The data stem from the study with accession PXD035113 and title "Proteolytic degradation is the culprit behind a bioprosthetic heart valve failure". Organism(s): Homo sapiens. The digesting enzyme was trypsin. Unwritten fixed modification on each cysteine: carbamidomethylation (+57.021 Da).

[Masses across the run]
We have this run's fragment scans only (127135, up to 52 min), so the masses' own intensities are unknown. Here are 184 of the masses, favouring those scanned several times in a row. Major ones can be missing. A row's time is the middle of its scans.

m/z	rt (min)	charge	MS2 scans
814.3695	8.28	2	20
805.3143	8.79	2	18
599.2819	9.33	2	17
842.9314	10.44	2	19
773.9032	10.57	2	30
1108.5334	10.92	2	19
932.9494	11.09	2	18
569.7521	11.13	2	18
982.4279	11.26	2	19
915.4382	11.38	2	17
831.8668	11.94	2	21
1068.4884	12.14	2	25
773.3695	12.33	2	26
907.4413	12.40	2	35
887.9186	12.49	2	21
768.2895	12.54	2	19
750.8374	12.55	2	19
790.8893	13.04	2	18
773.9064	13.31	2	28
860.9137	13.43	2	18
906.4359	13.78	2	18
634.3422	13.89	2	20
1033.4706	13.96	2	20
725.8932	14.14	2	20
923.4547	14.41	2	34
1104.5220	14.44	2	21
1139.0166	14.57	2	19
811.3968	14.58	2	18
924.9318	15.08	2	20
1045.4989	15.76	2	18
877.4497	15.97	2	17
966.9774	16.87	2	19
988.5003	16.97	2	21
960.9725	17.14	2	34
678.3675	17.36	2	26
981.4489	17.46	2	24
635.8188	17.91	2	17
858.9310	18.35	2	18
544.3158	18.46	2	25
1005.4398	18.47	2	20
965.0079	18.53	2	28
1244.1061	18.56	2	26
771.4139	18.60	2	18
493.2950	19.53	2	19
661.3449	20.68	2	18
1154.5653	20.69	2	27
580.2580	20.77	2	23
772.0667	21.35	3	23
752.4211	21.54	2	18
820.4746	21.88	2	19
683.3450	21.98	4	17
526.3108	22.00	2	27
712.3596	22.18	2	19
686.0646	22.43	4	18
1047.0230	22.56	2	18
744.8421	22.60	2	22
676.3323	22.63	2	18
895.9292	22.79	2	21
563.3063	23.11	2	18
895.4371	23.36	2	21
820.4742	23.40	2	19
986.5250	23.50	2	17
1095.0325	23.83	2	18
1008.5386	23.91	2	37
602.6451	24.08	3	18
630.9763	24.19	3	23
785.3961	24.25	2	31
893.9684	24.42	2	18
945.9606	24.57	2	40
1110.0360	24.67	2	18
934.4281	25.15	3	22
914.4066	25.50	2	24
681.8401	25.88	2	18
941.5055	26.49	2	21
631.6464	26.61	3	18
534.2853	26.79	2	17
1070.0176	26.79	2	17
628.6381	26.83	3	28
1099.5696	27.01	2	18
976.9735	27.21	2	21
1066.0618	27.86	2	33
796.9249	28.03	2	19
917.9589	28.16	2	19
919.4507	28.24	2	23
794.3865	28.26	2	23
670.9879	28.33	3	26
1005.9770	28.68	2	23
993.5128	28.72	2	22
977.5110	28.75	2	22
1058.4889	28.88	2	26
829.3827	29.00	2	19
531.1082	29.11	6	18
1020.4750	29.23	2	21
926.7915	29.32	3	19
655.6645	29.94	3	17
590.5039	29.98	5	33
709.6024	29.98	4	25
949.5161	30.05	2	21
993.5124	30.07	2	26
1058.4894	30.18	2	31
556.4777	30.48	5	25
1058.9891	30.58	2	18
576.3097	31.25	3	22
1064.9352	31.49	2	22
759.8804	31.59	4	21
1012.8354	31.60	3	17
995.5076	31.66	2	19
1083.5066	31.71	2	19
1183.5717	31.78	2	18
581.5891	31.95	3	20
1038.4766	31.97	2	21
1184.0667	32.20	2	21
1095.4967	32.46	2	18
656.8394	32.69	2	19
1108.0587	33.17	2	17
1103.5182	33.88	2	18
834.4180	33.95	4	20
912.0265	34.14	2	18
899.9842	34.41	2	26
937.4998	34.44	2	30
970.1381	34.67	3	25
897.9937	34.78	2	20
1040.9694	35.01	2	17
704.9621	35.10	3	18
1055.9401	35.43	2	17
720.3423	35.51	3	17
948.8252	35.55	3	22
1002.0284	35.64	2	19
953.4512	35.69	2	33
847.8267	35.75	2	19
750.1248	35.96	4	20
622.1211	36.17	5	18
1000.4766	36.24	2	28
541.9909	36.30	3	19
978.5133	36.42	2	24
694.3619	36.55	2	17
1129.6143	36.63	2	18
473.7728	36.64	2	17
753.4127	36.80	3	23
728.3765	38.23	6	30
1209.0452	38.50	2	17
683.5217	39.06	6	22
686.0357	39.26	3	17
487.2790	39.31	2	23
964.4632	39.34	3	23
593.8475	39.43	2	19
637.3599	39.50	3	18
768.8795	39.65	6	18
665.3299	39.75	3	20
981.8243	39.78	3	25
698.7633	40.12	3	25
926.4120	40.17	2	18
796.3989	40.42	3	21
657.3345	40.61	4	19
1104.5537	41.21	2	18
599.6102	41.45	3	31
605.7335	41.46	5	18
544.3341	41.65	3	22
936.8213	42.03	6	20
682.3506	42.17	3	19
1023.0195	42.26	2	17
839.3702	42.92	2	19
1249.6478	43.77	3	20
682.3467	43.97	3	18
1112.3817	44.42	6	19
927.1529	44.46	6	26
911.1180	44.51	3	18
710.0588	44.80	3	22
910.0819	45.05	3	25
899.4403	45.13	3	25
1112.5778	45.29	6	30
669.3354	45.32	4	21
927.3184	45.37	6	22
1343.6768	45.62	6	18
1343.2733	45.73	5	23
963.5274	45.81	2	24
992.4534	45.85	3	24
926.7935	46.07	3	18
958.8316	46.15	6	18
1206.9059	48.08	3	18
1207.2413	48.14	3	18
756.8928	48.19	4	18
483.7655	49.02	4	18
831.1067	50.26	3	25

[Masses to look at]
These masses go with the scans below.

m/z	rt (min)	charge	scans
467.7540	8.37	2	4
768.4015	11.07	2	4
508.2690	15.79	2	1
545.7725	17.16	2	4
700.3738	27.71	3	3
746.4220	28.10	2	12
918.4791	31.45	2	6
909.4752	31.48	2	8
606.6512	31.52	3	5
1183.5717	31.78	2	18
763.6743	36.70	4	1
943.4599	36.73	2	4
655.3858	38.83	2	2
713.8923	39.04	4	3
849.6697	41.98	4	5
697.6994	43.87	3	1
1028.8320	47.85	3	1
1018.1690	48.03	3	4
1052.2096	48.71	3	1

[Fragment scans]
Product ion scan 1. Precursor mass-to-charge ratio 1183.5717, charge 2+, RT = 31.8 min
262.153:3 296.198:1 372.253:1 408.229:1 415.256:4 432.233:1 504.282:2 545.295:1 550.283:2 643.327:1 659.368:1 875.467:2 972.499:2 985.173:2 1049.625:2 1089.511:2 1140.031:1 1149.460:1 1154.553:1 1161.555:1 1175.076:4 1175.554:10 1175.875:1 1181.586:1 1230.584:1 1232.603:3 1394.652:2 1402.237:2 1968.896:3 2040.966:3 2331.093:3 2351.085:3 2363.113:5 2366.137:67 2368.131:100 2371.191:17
Peak assignments: y2 +SR = 262.153; y4 +EI = 504.282; y12 = 1394.652; b10 = 972.499; precursor-NH3++ = 1175.076
Peptide call: AALAAFNAQNN(+0.98)GSNFQLEEISR - very low, 30% / AALAAFNAQNNGSN(+0.98)FQLEEISR - very low, 20% / AALAAFNAQNNGSNFQ(+0.98)LEEISR - very low, 10% / something else - low, 40%
Localization is not certain.

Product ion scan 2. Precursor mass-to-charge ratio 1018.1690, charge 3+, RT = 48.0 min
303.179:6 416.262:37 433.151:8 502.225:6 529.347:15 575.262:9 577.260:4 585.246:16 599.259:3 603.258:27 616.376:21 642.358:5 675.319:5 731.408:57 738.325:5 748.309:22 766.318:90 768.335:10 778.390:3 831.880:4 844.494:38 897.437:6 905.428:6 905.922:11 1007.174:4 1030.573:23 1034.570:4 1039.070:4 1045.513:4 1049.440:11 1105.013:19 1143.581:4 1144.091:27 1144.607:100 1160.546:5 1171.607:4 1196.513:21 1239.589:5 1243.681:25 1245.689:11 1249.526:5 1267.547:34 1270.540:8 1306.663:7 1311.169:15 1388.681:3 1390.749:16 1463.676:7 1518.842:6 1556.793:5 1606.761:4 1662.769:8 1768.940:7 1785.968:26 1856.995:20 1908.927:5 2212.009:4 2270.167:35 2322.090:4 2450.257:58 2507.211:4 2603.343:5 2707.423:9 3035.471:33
Peak assignments: y2 +QR = 303.179; y3 +I = 416.262; y4 +I = 529.347; y5 +S = 616.376; y6 +D = 731.408; y7 +I = 844.494; y8 +W = 1030.573; y9 +N = 1144.607; y10 +V = 1243.681; y11 +F = 1390.749; y15 = 1785.968; y16 +A = 1856.995; y20++ = 1144.091; y21 +Y = 2450.257; y24 +SGL = 2707.423; b5 = 433.151; b7 +GL = 603.258; b8 +Y = 766.318; b11 +PDA = 1049.440; b12 +F = 1196.513; b13 +A = 1267.547; b15 +PV = 1463.676; b17 +AQ = 1662.769; b22 = 2322.090; y15-NH3 = 1768.940; y20-NH3 = 2270.167; y23-NH3 = 2603.343; b7-H2O = 585.246; b8-H2O = 748.309; b13-H2O = 1249.526; a7 = 575.262; a8 = 738.325; int PVAQFV = 642.358
Peptide call: GGCASGLYPDAFAPVAQFVNWIDSIIQR - high, 99%

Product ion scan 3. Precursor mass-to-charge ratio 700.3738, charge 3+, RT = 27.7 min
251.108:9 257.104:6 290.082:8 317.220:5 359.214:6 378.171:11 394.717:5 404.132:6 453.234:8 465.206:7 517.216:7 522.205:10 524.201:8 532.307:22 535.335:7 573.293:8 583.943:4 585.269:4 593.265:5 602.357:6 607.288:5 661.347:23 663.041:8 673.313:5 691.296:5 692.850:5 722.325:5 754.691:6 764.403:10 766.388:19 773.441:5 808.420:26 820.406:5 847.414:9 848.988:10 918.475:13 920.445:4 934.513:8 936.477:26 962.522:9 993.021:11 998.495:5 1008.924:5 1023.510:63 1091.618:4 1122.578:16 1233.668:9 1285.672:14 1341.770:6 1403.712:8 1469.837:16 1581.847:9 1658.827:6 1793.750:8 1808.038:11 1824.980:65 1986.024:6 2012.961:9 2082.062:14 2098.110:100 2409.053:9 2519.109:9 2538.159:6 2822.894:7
Peak assignments: y4 = 535.335; y9 = 1091.618; y11 +HL = 1341.770; y13 +AG = 1469.837; y15++ +NI = 848.988; y17 +CE = 1986.024; b4 = 517.216; b16 = 1824.980
Peptide call: LCENIAGHLKDAQ(+0.98)IFIQK - low, 55% / LCENIAGHLKDAQ(+0.98)LFIQK - very low, 5% / something else - low, 40%
The sequence fits with Ile and with Leu.

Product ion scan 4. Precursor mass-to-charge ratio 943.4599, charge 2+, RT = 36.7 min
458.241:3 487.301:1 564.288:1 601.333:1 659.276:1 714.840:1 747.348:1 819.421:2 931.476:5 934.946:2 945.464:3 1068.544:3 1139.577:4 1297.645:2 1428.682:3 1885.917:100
Peak assignments: y4 = 487.301; y5 +N = 601.333; y8 +CVA = 931.476; y9 +H = 1068.544; y10 +A = 1139.577; y12 +SA = 1297.645; y13 +M = 1428.682; y13++ = 714.840; b4 = 458.241; b7 +MSA = 747.348; b6-NH3 = 659.276; precursor-NH3++ = 934.946; precursor = 1885.917
Peptide call: PNFVMSAAHCVANVNVR - fairly high, 90%

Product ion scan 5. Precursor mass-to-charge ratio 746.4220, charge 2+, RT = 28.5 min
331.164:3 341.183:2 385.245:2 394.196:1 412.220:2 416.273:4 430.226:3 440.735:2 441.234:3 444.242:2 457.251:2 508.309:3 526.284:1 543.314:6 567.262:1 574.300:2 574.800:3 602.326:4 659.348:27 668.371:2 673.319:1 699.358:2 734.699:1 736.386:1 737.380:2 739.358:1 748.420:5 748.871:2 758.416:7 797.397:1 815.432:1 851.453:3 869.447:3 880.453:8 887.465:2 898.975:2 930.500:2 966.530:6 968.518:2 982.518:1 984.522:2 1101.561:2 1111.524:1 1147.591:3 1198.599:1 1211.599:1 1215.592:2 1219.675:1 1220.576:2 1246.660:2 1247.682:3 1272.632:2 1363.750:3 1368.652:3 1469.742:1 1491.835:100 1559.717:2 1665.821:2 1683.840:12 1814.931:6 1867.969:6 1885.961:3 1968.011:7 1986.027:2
Peak assignments: y4 = 508.309; y12++ = 668.371; b6 = 699.358; b8++ +LT = 457.251; b9 +A = 984.522; b10 +Y = 1147.591; b10++ = 574.300; b11 +V = 1246.660; precursor = 1491.835
Peptide call: RAPSTWLTAYVVK - fairly high, 90%

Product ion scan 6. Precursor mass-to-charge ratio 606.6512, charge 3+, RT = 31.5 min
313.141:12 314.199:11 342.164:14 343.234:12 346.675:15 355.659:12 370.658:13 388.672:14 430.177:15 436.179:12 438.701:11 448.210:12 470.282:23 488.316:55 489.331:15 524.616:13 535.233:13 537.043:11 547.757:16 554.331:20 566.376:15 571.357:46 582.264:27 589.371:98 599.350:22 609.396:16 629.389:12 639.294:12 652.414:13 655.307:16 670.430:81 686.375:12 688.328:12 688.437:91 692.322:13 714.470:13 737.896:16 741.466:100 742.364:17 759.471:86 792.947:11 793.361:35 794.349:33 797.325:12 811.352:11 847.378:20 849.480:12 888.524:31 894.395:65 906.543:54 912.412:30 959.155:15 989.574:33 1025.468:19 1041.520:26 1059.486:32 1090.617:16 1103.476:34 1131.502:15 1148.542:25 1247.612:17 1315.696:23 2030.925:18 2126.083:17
Peak assignments: none made
Peptide call: no confident match

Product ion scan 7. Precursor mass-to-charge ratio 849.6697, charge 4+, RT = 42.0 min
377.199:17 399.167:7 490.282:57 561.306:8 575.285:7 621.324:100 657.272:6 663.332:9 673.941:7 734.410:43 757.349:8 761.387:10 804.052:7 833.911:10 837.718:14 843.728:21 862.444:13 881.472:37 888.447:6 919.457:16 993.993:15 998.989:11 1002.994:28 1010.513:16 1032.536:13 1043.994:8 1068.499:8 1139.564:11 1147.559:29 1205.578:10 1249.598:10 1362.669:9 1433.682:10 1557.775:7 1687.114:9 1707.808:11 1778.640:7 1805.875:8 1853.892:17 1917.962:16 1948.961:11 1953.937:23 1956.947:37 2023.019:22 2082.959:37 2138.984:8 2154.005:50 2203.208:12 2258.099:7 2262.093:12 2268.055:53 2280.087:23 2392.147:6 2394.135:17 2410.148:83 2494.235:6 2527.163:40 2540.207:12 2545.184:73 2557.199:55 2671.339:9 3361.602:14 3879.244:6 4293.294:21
Peak assignments: none made
Peptide call: unassigned

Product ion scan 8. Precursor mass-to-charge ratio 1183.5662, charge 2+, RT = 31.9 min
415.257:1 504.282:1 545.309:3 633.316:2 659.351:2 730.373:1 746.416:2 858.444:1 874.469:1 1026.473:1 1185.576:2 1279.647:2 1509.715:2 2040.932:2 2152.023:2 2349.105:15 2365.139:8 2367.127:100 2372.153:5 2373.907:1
Peak assignments: y4 = 504.282; y5 +E = 633.316; y6 +L = 746.416; y7 +Q = 874.469; y11 = 1279.647; b6 = 545.309; b7 +N = 659.351; b9 +AQ = 858.444
Peptide call: AALAAFNAQNN(+0.98)GSNFQLEEISR - medium, 70% / AALAAFNAQN(+0.98)NGSNFQLEEISR - very low, 15% / something else - very low, 15%
Localization is not certain.

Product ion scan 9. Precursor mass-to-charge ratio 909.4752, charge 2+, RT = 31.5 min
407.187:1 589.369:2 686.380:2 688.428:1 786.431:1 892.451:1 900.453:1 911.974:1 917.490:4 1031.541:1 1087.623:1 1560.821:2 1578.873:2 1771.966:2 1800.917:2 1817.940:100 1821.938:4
Peak assignments: y5 = 589.369; y6 +V = 688.428; y15 = 1560.821; precursor-H2O++ = 900.453; precursor = 1817.940
Peptide call: QEPSQGT(-18.01)TTFAVTSILR - very low, 10% / QEPSQGTTT(-18.01)FAVTSILR - very low, 10% / QEPSQGTT(-18.01)TFAVTSILR - very low, 10% / QEPS(-18.01)QGTTTFAVTSILR - very low, 5% / something else - medium, 65%
Localization is not certain.

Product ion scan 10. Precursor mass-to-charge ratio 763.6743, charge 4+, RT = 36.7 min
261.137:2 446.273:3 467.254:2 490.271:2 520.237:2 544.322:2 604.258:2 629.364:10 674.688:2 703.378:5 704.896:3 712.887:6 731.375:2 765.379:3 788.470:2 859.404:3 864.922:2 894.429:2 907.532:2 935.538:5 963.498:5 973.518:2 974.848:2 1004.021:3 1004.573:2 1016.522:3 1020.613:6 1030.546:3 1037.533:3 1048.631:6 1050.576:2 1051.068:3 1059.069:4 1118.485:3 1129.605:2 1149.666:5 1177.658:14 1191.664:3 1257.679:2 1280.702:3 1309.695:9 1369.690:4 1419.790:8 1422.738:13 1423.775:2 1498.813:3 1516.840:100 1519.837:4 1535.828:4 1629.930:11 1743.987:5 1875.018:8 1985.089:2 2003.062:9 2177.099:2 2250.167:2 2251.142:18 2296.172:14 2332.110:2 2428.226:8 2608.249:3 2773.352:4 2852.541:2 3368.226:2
Peak assignments: y4 = 544.322; y10 = 1257.679
Peptide call: IFYLNLLAQYRLASQVKEEVEHFLK - very low, 25% / GRFPLIQGCLVKFLSSSLLAISQYPTR - very low, 20% / something else - low, 55%
Different peptides fit this precursor.

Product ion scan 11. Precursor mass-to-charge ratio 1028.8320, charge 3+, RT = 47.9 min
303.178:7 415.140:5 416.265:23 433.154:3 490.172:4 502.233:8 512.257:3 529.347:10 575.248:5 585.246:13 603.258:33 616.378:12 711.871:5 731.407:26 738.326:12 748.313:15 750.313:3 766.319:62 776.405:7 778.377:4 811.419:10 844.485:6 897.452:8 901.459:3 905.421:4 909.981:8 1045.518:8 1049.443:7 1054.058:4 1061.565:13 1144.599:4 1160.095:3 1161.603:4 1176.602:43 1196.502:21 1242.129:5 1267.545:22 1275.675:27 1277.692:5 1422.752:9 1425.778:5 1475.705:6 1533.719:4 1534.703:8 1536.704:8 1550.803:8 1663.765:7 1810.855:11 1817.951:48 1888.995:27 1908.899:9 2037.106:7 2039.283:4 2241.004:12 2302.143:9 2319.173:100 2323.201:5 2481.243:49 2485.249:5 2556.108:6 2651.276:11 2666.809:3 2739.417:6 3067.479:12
Relative to scan 2, the neutral mass is about 31.99 Da heavier. Shared peaks include scan 2's b12, b13, y2, y3, y4, y5, y6 and y7. Moved by the same mass: scan 2's y9 to 1176.602, y10 to 1275.675, y11 to 1422.752, y15 to 1817.951, y16 to 1888.995.
Peak assignments: y2 +QR = 303.178; y3 +I = 416.265; y4 +I = 529.347; y5 +S = 616.378; y6 +D = 731.407; y7 +I = 844.485; y9 +NW(+31.99) = 1176.602; y10 +V = 1275.675; y11 +F = 1422.752; y11++ = 711.871; y12 +Q = 1550.803; y13++ +A = 811.419; y15 +PV = 1817.951; y16 +A = 1888.995; y18++ +AF = 1054.058; y20 +PD = 2319.173; y20++ = 1160.095; y24 = 2739.417; b5 = 433.154; b6 +G = 490.172; b7 +L = 603.258; b8 +Y = 766.319; b11 +PDA = 1049.443; b12 +F = 1196.502; b13 +A = 1267.545; b16 +PVA = 1534.703; b19 +QFV = 1908.899; b21 +NW(+31.99) = 2241.004; y8-NH3 = 1045.518; y20-NH3 = 2302.143; b5-H2O = 415.140; b7-H2O = 585.246; b8-H2O = 748.313; a8 = 738.326; int PDAFA = 502.233
Peptide call: GGCASGLYPDAFAPVAQFVNW(+31.99)IDSIIQR - fairly high, 90%

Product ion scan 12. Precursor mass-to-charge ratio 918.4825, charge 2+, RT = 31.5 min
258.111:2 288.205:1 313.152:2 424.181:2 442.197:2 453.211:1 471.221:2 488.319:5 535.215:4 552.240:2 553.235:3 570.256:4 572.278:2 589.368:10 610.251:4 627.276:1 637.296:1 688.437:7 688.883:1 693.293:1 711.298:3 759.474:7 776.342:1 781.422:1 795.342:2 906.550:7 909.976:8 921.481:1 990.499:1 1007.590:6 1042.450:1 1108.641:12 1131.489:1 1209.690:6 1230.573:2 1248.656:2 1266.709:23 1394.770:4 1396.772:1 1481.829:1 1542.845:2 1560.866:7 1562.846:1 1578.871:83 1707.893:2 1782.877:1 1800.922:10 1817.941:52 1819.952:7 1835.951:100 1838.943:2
Peak assignments: y2 +LR = 288.205; y4 +SI = 488.319; y5 +T = 589.368; y6 +V = 688.437; y7 +A = 759.474; y8 +F = 906.550; y9 +T = 1007.590; y10 +T = 1108.641; y11 +T = 1209.690; y12 +G = 1266.709; y13 +Q = 1394.770; y15 +PS = 1578.871; y16 +E = 1707.893; b2 +QE = 258.111; b4 +PS = 442.197; b5 +Q = 570.256; b6 +G = 627.276; y13-H2O++ = 688.883; y15-H2O = 1560.866; y15-NH3++ = 781.422; b4-H2O = 424.181; b5-H2O = 552.240; b5-NH3 = 553.235; b6-NH3 = 610.251; b7-NH3 = 711.298; b11-NH3 = 1131.489; b12-NH3 = 1230.573; precursor-NH3++ = 909.976; precursor = 1835.951; int PSQ = 313.152; int PSQGT = 471.221
Peptide call: QEPSQGTTTFAVTSILR - high, 99%

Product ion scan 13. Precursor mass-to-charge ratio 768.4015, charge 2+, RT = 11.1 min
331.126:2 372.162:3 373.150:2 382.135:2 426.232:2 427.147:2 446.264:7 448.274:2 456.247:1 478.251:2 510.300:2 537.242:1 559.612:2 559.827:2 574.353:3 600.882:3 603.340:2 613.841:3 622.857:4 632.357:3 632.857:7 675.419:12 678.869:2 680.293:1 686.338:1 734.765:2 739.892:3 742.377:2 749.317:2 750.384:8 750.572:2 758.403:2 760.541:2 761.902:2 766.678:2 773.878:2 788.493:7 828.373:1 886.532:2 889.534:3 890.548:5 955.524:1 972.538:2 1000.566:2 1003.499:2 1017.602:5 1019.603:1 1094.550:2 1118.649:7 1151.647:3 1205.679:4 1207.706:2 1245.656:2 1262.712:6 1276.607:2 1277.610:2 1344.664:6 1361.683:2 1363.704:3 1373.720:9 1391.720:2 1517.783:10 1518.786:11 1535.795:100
Peak assignments: y4 = 446.264; y5 +K = 574.353; y7 +LT = 788.493; y8 +T = 889.534; y9 +Q = 1017.602; y10 +T = 1118.649; y10++ = 559.827; y11 +S = 1205.679; y11++ = 603.340; y12 +G = 1262.712; y14++ +SE = 739.892; b4 = 331.126; b13 = 1276.607; y9-NH3 = 1000.566; y12-NH3 = 1245.656; y12-H2O++ = 622.857; y13-H2O = 1373.720; b14-H2O++ = 686.338; precursor = 1535.795; b13 isotope = 1277.610
Peptide call: GSEGSTQTLTKGELK - high, 99%

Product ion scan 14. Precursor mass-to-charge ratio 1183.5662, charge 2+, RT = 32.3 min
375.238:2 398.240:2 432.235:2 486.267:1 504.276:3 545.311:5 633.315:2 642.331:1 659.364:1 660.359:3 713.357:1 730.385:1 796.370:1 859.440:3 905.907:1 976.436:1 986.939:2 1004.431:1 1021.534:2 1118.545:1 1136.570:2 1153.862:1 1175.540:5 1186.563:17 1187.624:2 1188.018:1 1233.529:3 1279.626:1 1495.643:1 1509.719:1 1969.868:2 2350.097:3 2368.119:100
Peak assignments: y3 +ISR = 375.238; y4 +E = 504.276; y5 +E = 633.315; y8 +FQL = 1021.534; y11 +GSN = 1279.626; b5 = 398.240; b6 +F = 545.311; b7 +N = 659.364; b8 +A = 730.385; y4-H2O = 486.267; y9-NH3 = 1118.545; y17-NH3++ = 976.436; b7-NH3 = 642.331; b8-NH3 = 713.357
Peptide call: AALAAFNAQNN(+0.98)GSNFQLEEISR - very low, 20% / AALAAFNAQ(+0.98)NNGSNFQLEEISR - very low, 15% / something else - medium, 65%
Localization is not certain.

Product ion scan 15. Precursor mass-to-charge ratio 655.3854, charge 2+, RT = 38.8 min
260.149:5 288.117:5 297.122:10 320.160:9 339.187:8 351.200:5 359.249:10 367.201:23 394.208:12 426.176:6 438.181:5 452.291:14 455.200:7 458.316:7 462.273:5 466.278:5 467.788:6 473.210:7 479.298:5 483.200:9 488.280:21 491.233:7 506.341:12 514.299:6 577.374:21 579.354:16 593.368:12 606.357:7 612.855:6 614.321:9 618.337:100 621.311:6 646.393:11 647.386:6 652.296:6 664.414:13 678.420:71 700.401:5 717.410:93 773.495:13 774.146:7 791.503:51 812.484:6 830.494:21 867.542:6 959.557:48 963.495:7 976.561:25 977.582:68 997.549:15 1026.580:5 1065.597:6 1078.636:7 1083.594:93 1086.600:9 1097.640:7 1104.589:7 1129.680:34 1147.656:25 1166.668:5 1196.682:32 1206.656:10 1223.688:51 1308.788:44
Peak assignments: y4 = 458.316; y5 +C = 618.337; y6 +V = 717.410; y7 +L = 830.494; y9 +N(-17.03)V = 1026.580; y10 +G = 1083.594; y11 +L = 1196.682; b6 = 593.368; b5-H2O = 462.273; int LGN(-17.03)V = 367.201
Peptide call: LLGN(-17.03)VLVCVLAR - medium, 75% / something else - very low, 25%

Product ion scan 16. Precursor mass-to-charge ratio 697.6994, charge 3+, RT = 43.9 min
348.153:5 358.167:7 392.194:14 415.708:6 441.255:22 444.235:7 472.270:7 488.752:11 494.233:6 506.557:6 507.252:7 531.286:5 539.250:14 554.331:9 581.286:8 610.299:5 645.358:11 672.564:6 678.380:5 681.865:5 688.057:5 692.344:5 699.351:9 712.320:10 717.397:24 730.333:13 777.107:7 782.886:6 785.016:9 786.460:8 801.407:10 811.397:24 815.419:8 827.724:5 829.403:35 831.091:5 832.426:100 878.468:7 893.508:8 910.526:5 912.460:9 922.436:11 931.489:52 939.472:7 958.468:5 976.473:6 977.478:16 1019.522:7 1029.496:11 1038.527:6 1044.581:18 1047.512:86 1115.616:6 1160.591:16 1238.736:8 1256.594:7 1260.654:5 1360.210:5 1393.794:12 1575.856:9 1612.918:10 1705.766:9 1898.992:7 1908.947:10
Peak assignments: y3 +FFK = 441.255; y4 +I = 554.331; y5 +Y = 717.397; y6 +N(+0.98) = 832.426; y7 +V = 931.489; y8 +L = 1044.581; y9 +A = 1115.616; b3 +ELD = 358.167; b6 +RDT = 730.333; b7 +V = 829.403; b8 +F = 976.473; b9 +A = 1047.512; b10 +L = 1160.591; b6-H2O = 712.320; b7-H2O = 811.397; b8-H2O = 958.468; b9-H2O = 1029.496; a7 = 801.407; a9 = 1019.522; int N(+0.98)YIF = 539.250
Peptide call: ELDRDTVFALVN(+0.98)YIFFK - high, 99%

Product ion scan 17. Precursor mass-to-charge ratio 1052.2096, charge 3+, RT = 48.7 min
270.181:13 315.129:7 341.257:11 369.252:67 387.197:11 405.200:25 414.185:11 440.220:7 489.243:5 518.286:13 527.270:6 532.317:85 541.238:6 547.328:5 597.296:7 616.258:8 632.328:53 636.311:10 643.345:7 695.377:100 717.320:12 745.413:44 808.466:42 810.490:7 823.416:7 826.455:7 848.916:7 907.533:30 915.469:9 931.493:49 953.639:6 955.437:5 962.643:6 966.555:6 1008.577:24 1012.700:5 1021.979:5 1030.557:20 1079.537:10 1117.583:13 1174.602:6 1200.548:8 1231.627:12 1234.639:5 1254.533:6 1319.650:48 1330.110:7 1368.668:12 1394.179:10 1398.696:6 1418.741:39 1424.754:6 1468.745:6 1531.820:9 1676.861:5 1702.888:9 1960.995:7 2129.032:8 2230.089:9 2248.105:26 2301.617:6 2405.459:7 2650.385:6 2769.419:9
Peak assignments: y3 +EEK = 405.200; y4 +I = 518.286; y5 +N = 632.328; y6 +L = 745.413; y7 +W = 931.493; y8 +V = 1030.557; y9 +S = 1117.583; y11 +SD = 1319.650; y12 +V = 1418.741; y13 +L = 1531.820; y17 = 1960.995; y20 +TGE = 2248.105; b2 +(+43.01)-LL = 270.181; b3 +V = 369.252; b4 +Y = 532.317; b5 +Y = 695.377; b6 +I = 808.466; b7 +V = 907.533; b8 +T = 1008.577; y19-H2O = 2129.032; y20-H2O = 2230.089; a3 = 341.257; int GEQ = 315.129; int YYI = 440.220
Peptide call: (+43.01)-LLVYYIVTGEQTAELVSDSVWLNIEEK - fairly high, 90%

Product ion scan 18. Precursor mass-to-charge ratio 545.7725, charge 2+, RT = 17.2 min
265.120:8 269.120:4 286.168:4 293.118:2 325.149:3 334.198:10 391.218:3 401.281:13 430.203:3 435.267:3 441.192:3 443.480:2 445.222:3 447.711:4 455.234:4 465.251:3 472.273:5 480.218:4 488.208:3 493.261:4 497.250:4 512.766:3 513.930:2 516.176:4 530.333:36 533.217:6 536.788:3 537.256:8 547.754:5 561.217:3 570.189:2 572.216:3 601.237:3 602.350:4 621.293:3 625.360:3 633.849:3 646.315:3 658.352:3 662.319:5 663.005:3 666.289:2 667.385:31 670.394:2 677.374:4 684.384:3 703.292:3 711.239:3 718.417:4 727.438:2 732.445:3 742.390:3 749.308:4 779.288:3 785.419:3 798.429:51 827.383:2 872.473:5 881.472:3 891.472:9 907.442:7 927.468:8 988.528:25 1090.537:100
Peak assignments: y3 +LLR = 401.281; y4 +E = 530.333; y5 +H = 667.385; y5++ = 334.198; y6 +M = 798.429; y7 +E = 927.468; b2 +YE = 293.118; b4 +MH = 561.217; y7-H2O++ = 455.234; a2 = 265.120; a4 = 533.217; precursor-NH3++ = 537.256; precursor = 1090.537
Peptide call: YEMHELLR - high, 99%

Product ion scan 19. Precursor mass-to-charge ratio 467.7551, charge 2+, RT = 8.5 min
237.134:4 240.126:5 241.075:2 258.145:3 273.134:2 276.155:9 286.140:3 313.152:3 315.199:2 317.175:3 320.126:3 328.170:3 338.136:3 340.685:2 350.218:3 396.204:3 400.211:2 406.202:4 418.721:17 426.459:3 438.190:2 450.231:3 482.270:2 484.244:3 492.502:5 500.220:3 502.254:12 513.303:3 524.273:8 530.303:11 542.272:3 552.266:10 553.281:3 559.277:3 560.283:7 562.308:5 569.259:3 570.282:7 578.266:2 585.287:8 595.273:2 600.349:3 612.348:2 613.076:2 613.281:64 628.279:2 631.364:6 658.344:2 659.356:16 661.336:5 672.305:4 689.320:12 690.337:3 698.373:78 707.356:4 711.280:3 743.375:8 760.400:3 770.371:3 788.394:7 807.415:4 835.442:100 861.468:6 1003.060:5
Peak assignments: y2 +EK = 276.155; y4 +PE = 502.254; y5 +T(-18.01) = 585.287; y6 +L = 698.373; b2 +VH = 237.134; b3 +L = 350.218; b5 +T(-18.01)P = 530.303; b6 +E = 659.356; b7 +E = 788.394; y2-H2O = 258.145; y4-H2O = 484.244; y6-H2O++ = 340.685; a7 = 760.400
Peptide call: VHLT(-18.01)PEEK - fairly high, 90%

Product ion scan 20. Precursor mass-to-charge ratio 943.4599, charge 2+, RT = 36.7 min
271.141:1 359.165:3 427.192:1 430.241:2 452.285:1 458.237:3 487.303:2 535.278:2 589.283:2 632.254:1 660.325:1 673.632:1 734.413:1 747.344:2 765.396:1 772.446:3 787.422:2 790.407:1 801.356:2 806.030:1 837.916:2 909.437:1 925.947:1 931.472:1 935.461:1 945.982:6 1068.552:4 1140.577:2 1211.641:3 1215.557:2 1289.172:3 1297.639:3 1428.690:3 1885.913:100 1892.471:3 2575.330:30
Same precursor as scan 4 and at about the same time. The peaks in common include scan 4's b4, b7, y4, y8, y9, y12 and y13.
Peak assignments: y4 = 487.303; y8 = 931.472; y9 +H = 1068.552; y12 +SAA = 1297.639; y13 +M = 1428.690; y15++ +FV = 837.916; b3 +PNF = 359.165; b4 +V = 458.237; b5 +M = 589.283; b7 +SA = 747.344; b8-NH3 = 801.356; precursor = 1885.913
Peptide call: PNFVMSAAHCVANVNVR - fairly high, 90%

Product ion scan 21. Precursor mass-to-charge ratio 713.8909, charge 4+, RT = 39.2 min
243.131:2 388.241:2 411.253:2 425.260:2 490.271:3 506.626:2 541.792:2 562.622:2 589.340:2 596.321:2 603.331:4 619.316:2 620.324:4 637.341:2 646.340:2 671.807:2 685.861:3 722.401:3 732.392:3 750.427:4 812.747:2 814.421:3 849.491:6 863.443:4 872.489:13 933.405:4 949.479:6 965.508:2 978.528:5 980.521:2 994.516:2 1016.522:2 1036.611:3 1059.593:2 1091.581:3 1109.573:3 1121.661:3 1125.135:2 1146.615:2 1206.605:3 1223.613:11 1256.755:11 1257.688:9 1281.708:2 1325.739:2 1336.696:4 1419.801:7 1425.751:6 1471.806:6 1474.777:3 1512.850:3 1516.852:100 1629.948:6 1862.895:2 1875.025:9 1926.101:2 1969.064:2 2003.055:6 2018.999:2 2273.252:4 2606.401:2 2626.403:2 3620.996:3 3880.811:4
Peak assignments: y11 = 1256.755; y12 +Y = 1419.801; y13 +P = 1516.852; y14 +I = 1629.948; y15++ +N = 872.489; y16 +M = 1875.025; y22 = 2606.401; b4 = 490.271; b5 +V = 589.340; b7 +FL = 849.491; b8 +E = 978.528; b9 +M = 1109.573; b10 +N = 1223.613; b11 +I = 1336.696; y13-NH3++ = 750.427; b9-H2O = 1091.581; b10-NH3 = 1206.605
Peptide call: VFKDVFLEMNIPYSVVRGEQIQLK - fairly high, 90%

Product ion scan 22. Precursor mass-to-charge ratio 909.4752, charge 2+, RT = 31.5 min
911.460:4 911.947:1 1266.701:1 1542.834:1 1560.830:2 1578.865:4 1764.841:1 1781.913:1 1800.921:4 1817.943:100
Peak assignments: y12 = 1266.701; y15 +PS(-18.01)Q = 1560.830; y15-H2O = 1542.834; precursor = 1817.943
Peptide call: QEPS(-18.01)QGTTTFAVTSILR - very low, 20% / QE(-18.01)PSQGTTTFAVTSILR - very low, 10% / something else - medium, 70%
Localization is not certain.

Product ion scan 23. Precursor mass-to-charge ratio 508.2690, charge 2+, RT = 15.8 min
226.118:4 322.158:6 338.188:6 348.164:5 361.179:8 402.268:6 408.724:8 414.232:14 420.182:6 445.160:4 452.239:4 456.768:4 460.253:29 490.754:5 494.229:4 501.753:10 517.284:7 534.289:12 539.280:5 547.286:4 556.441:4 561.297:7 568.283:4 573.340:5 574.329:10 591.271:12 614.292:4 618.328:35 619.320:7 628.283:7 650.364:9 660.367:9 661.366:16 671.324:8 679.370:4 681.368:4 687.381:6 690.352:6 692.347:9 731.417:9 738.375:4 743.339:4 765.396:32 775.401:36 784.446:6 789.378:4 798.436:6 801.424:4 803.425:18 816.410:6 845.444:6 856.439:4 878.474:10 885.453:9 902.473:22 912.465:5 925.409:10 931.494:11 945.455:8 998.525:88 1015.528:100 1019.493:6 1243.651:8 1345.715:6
Peak assignments: y4 = 460.253; y5 +T = 561.297; y6 +G = 618.328; b7 = 671.324; precursor = 1015.528
Peptide call: RPGSGTDGLR - fairly high, 90%

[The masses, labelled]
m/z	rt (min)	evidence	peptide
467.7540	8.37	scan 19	VHLT(-18.01)PEEK
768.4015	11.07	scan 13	GSEGSTQTLTKGELK
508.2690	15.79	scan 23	RPGSGTDGLR
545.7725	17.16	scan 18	YEMHELLR
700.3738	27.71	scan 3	LCENIAGHLKDAQ(+0.98)IFIQK (uncertain)
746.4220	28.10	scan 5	RAPSTWLTAYVVK
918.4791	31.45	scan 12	QEPSQGTTTFAVTSILR
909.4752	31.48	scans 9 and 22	QEPS(-18.01)QGTTTFAVTSILR (only a guess)
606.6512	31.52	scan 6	no label
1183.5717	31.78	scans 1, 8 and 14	AALAAFNAQNN(+0.98)GSNFQLEEISR (site uncertain)
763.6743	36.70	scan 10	IFYLNLLAQYRLASQVKEEVEHFLK (only a guess)
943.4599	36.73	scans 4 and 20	PNFVMSAAHCVANVNVR
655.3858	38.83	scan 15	LLGN(-17.03)VLVCVLAR (uncertain)
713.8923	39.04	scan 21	VFKDVFLEMNIPYSVVRGEQIQLK
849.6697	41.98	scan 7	no label
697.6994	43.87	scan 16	ELDRDTVFALVN(+0.98)YIFFK
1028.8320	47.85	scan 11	GGCASGLYPDAFAPVAQFVNW(+31.99)IDSIIQR
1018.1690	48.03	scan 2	GGCASGLYPDAFAPVAQFVNWIDSIIQR
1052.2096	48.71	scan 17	(+43.01)-LLVYYIVTGEQTAELVSDSVWLNIEEK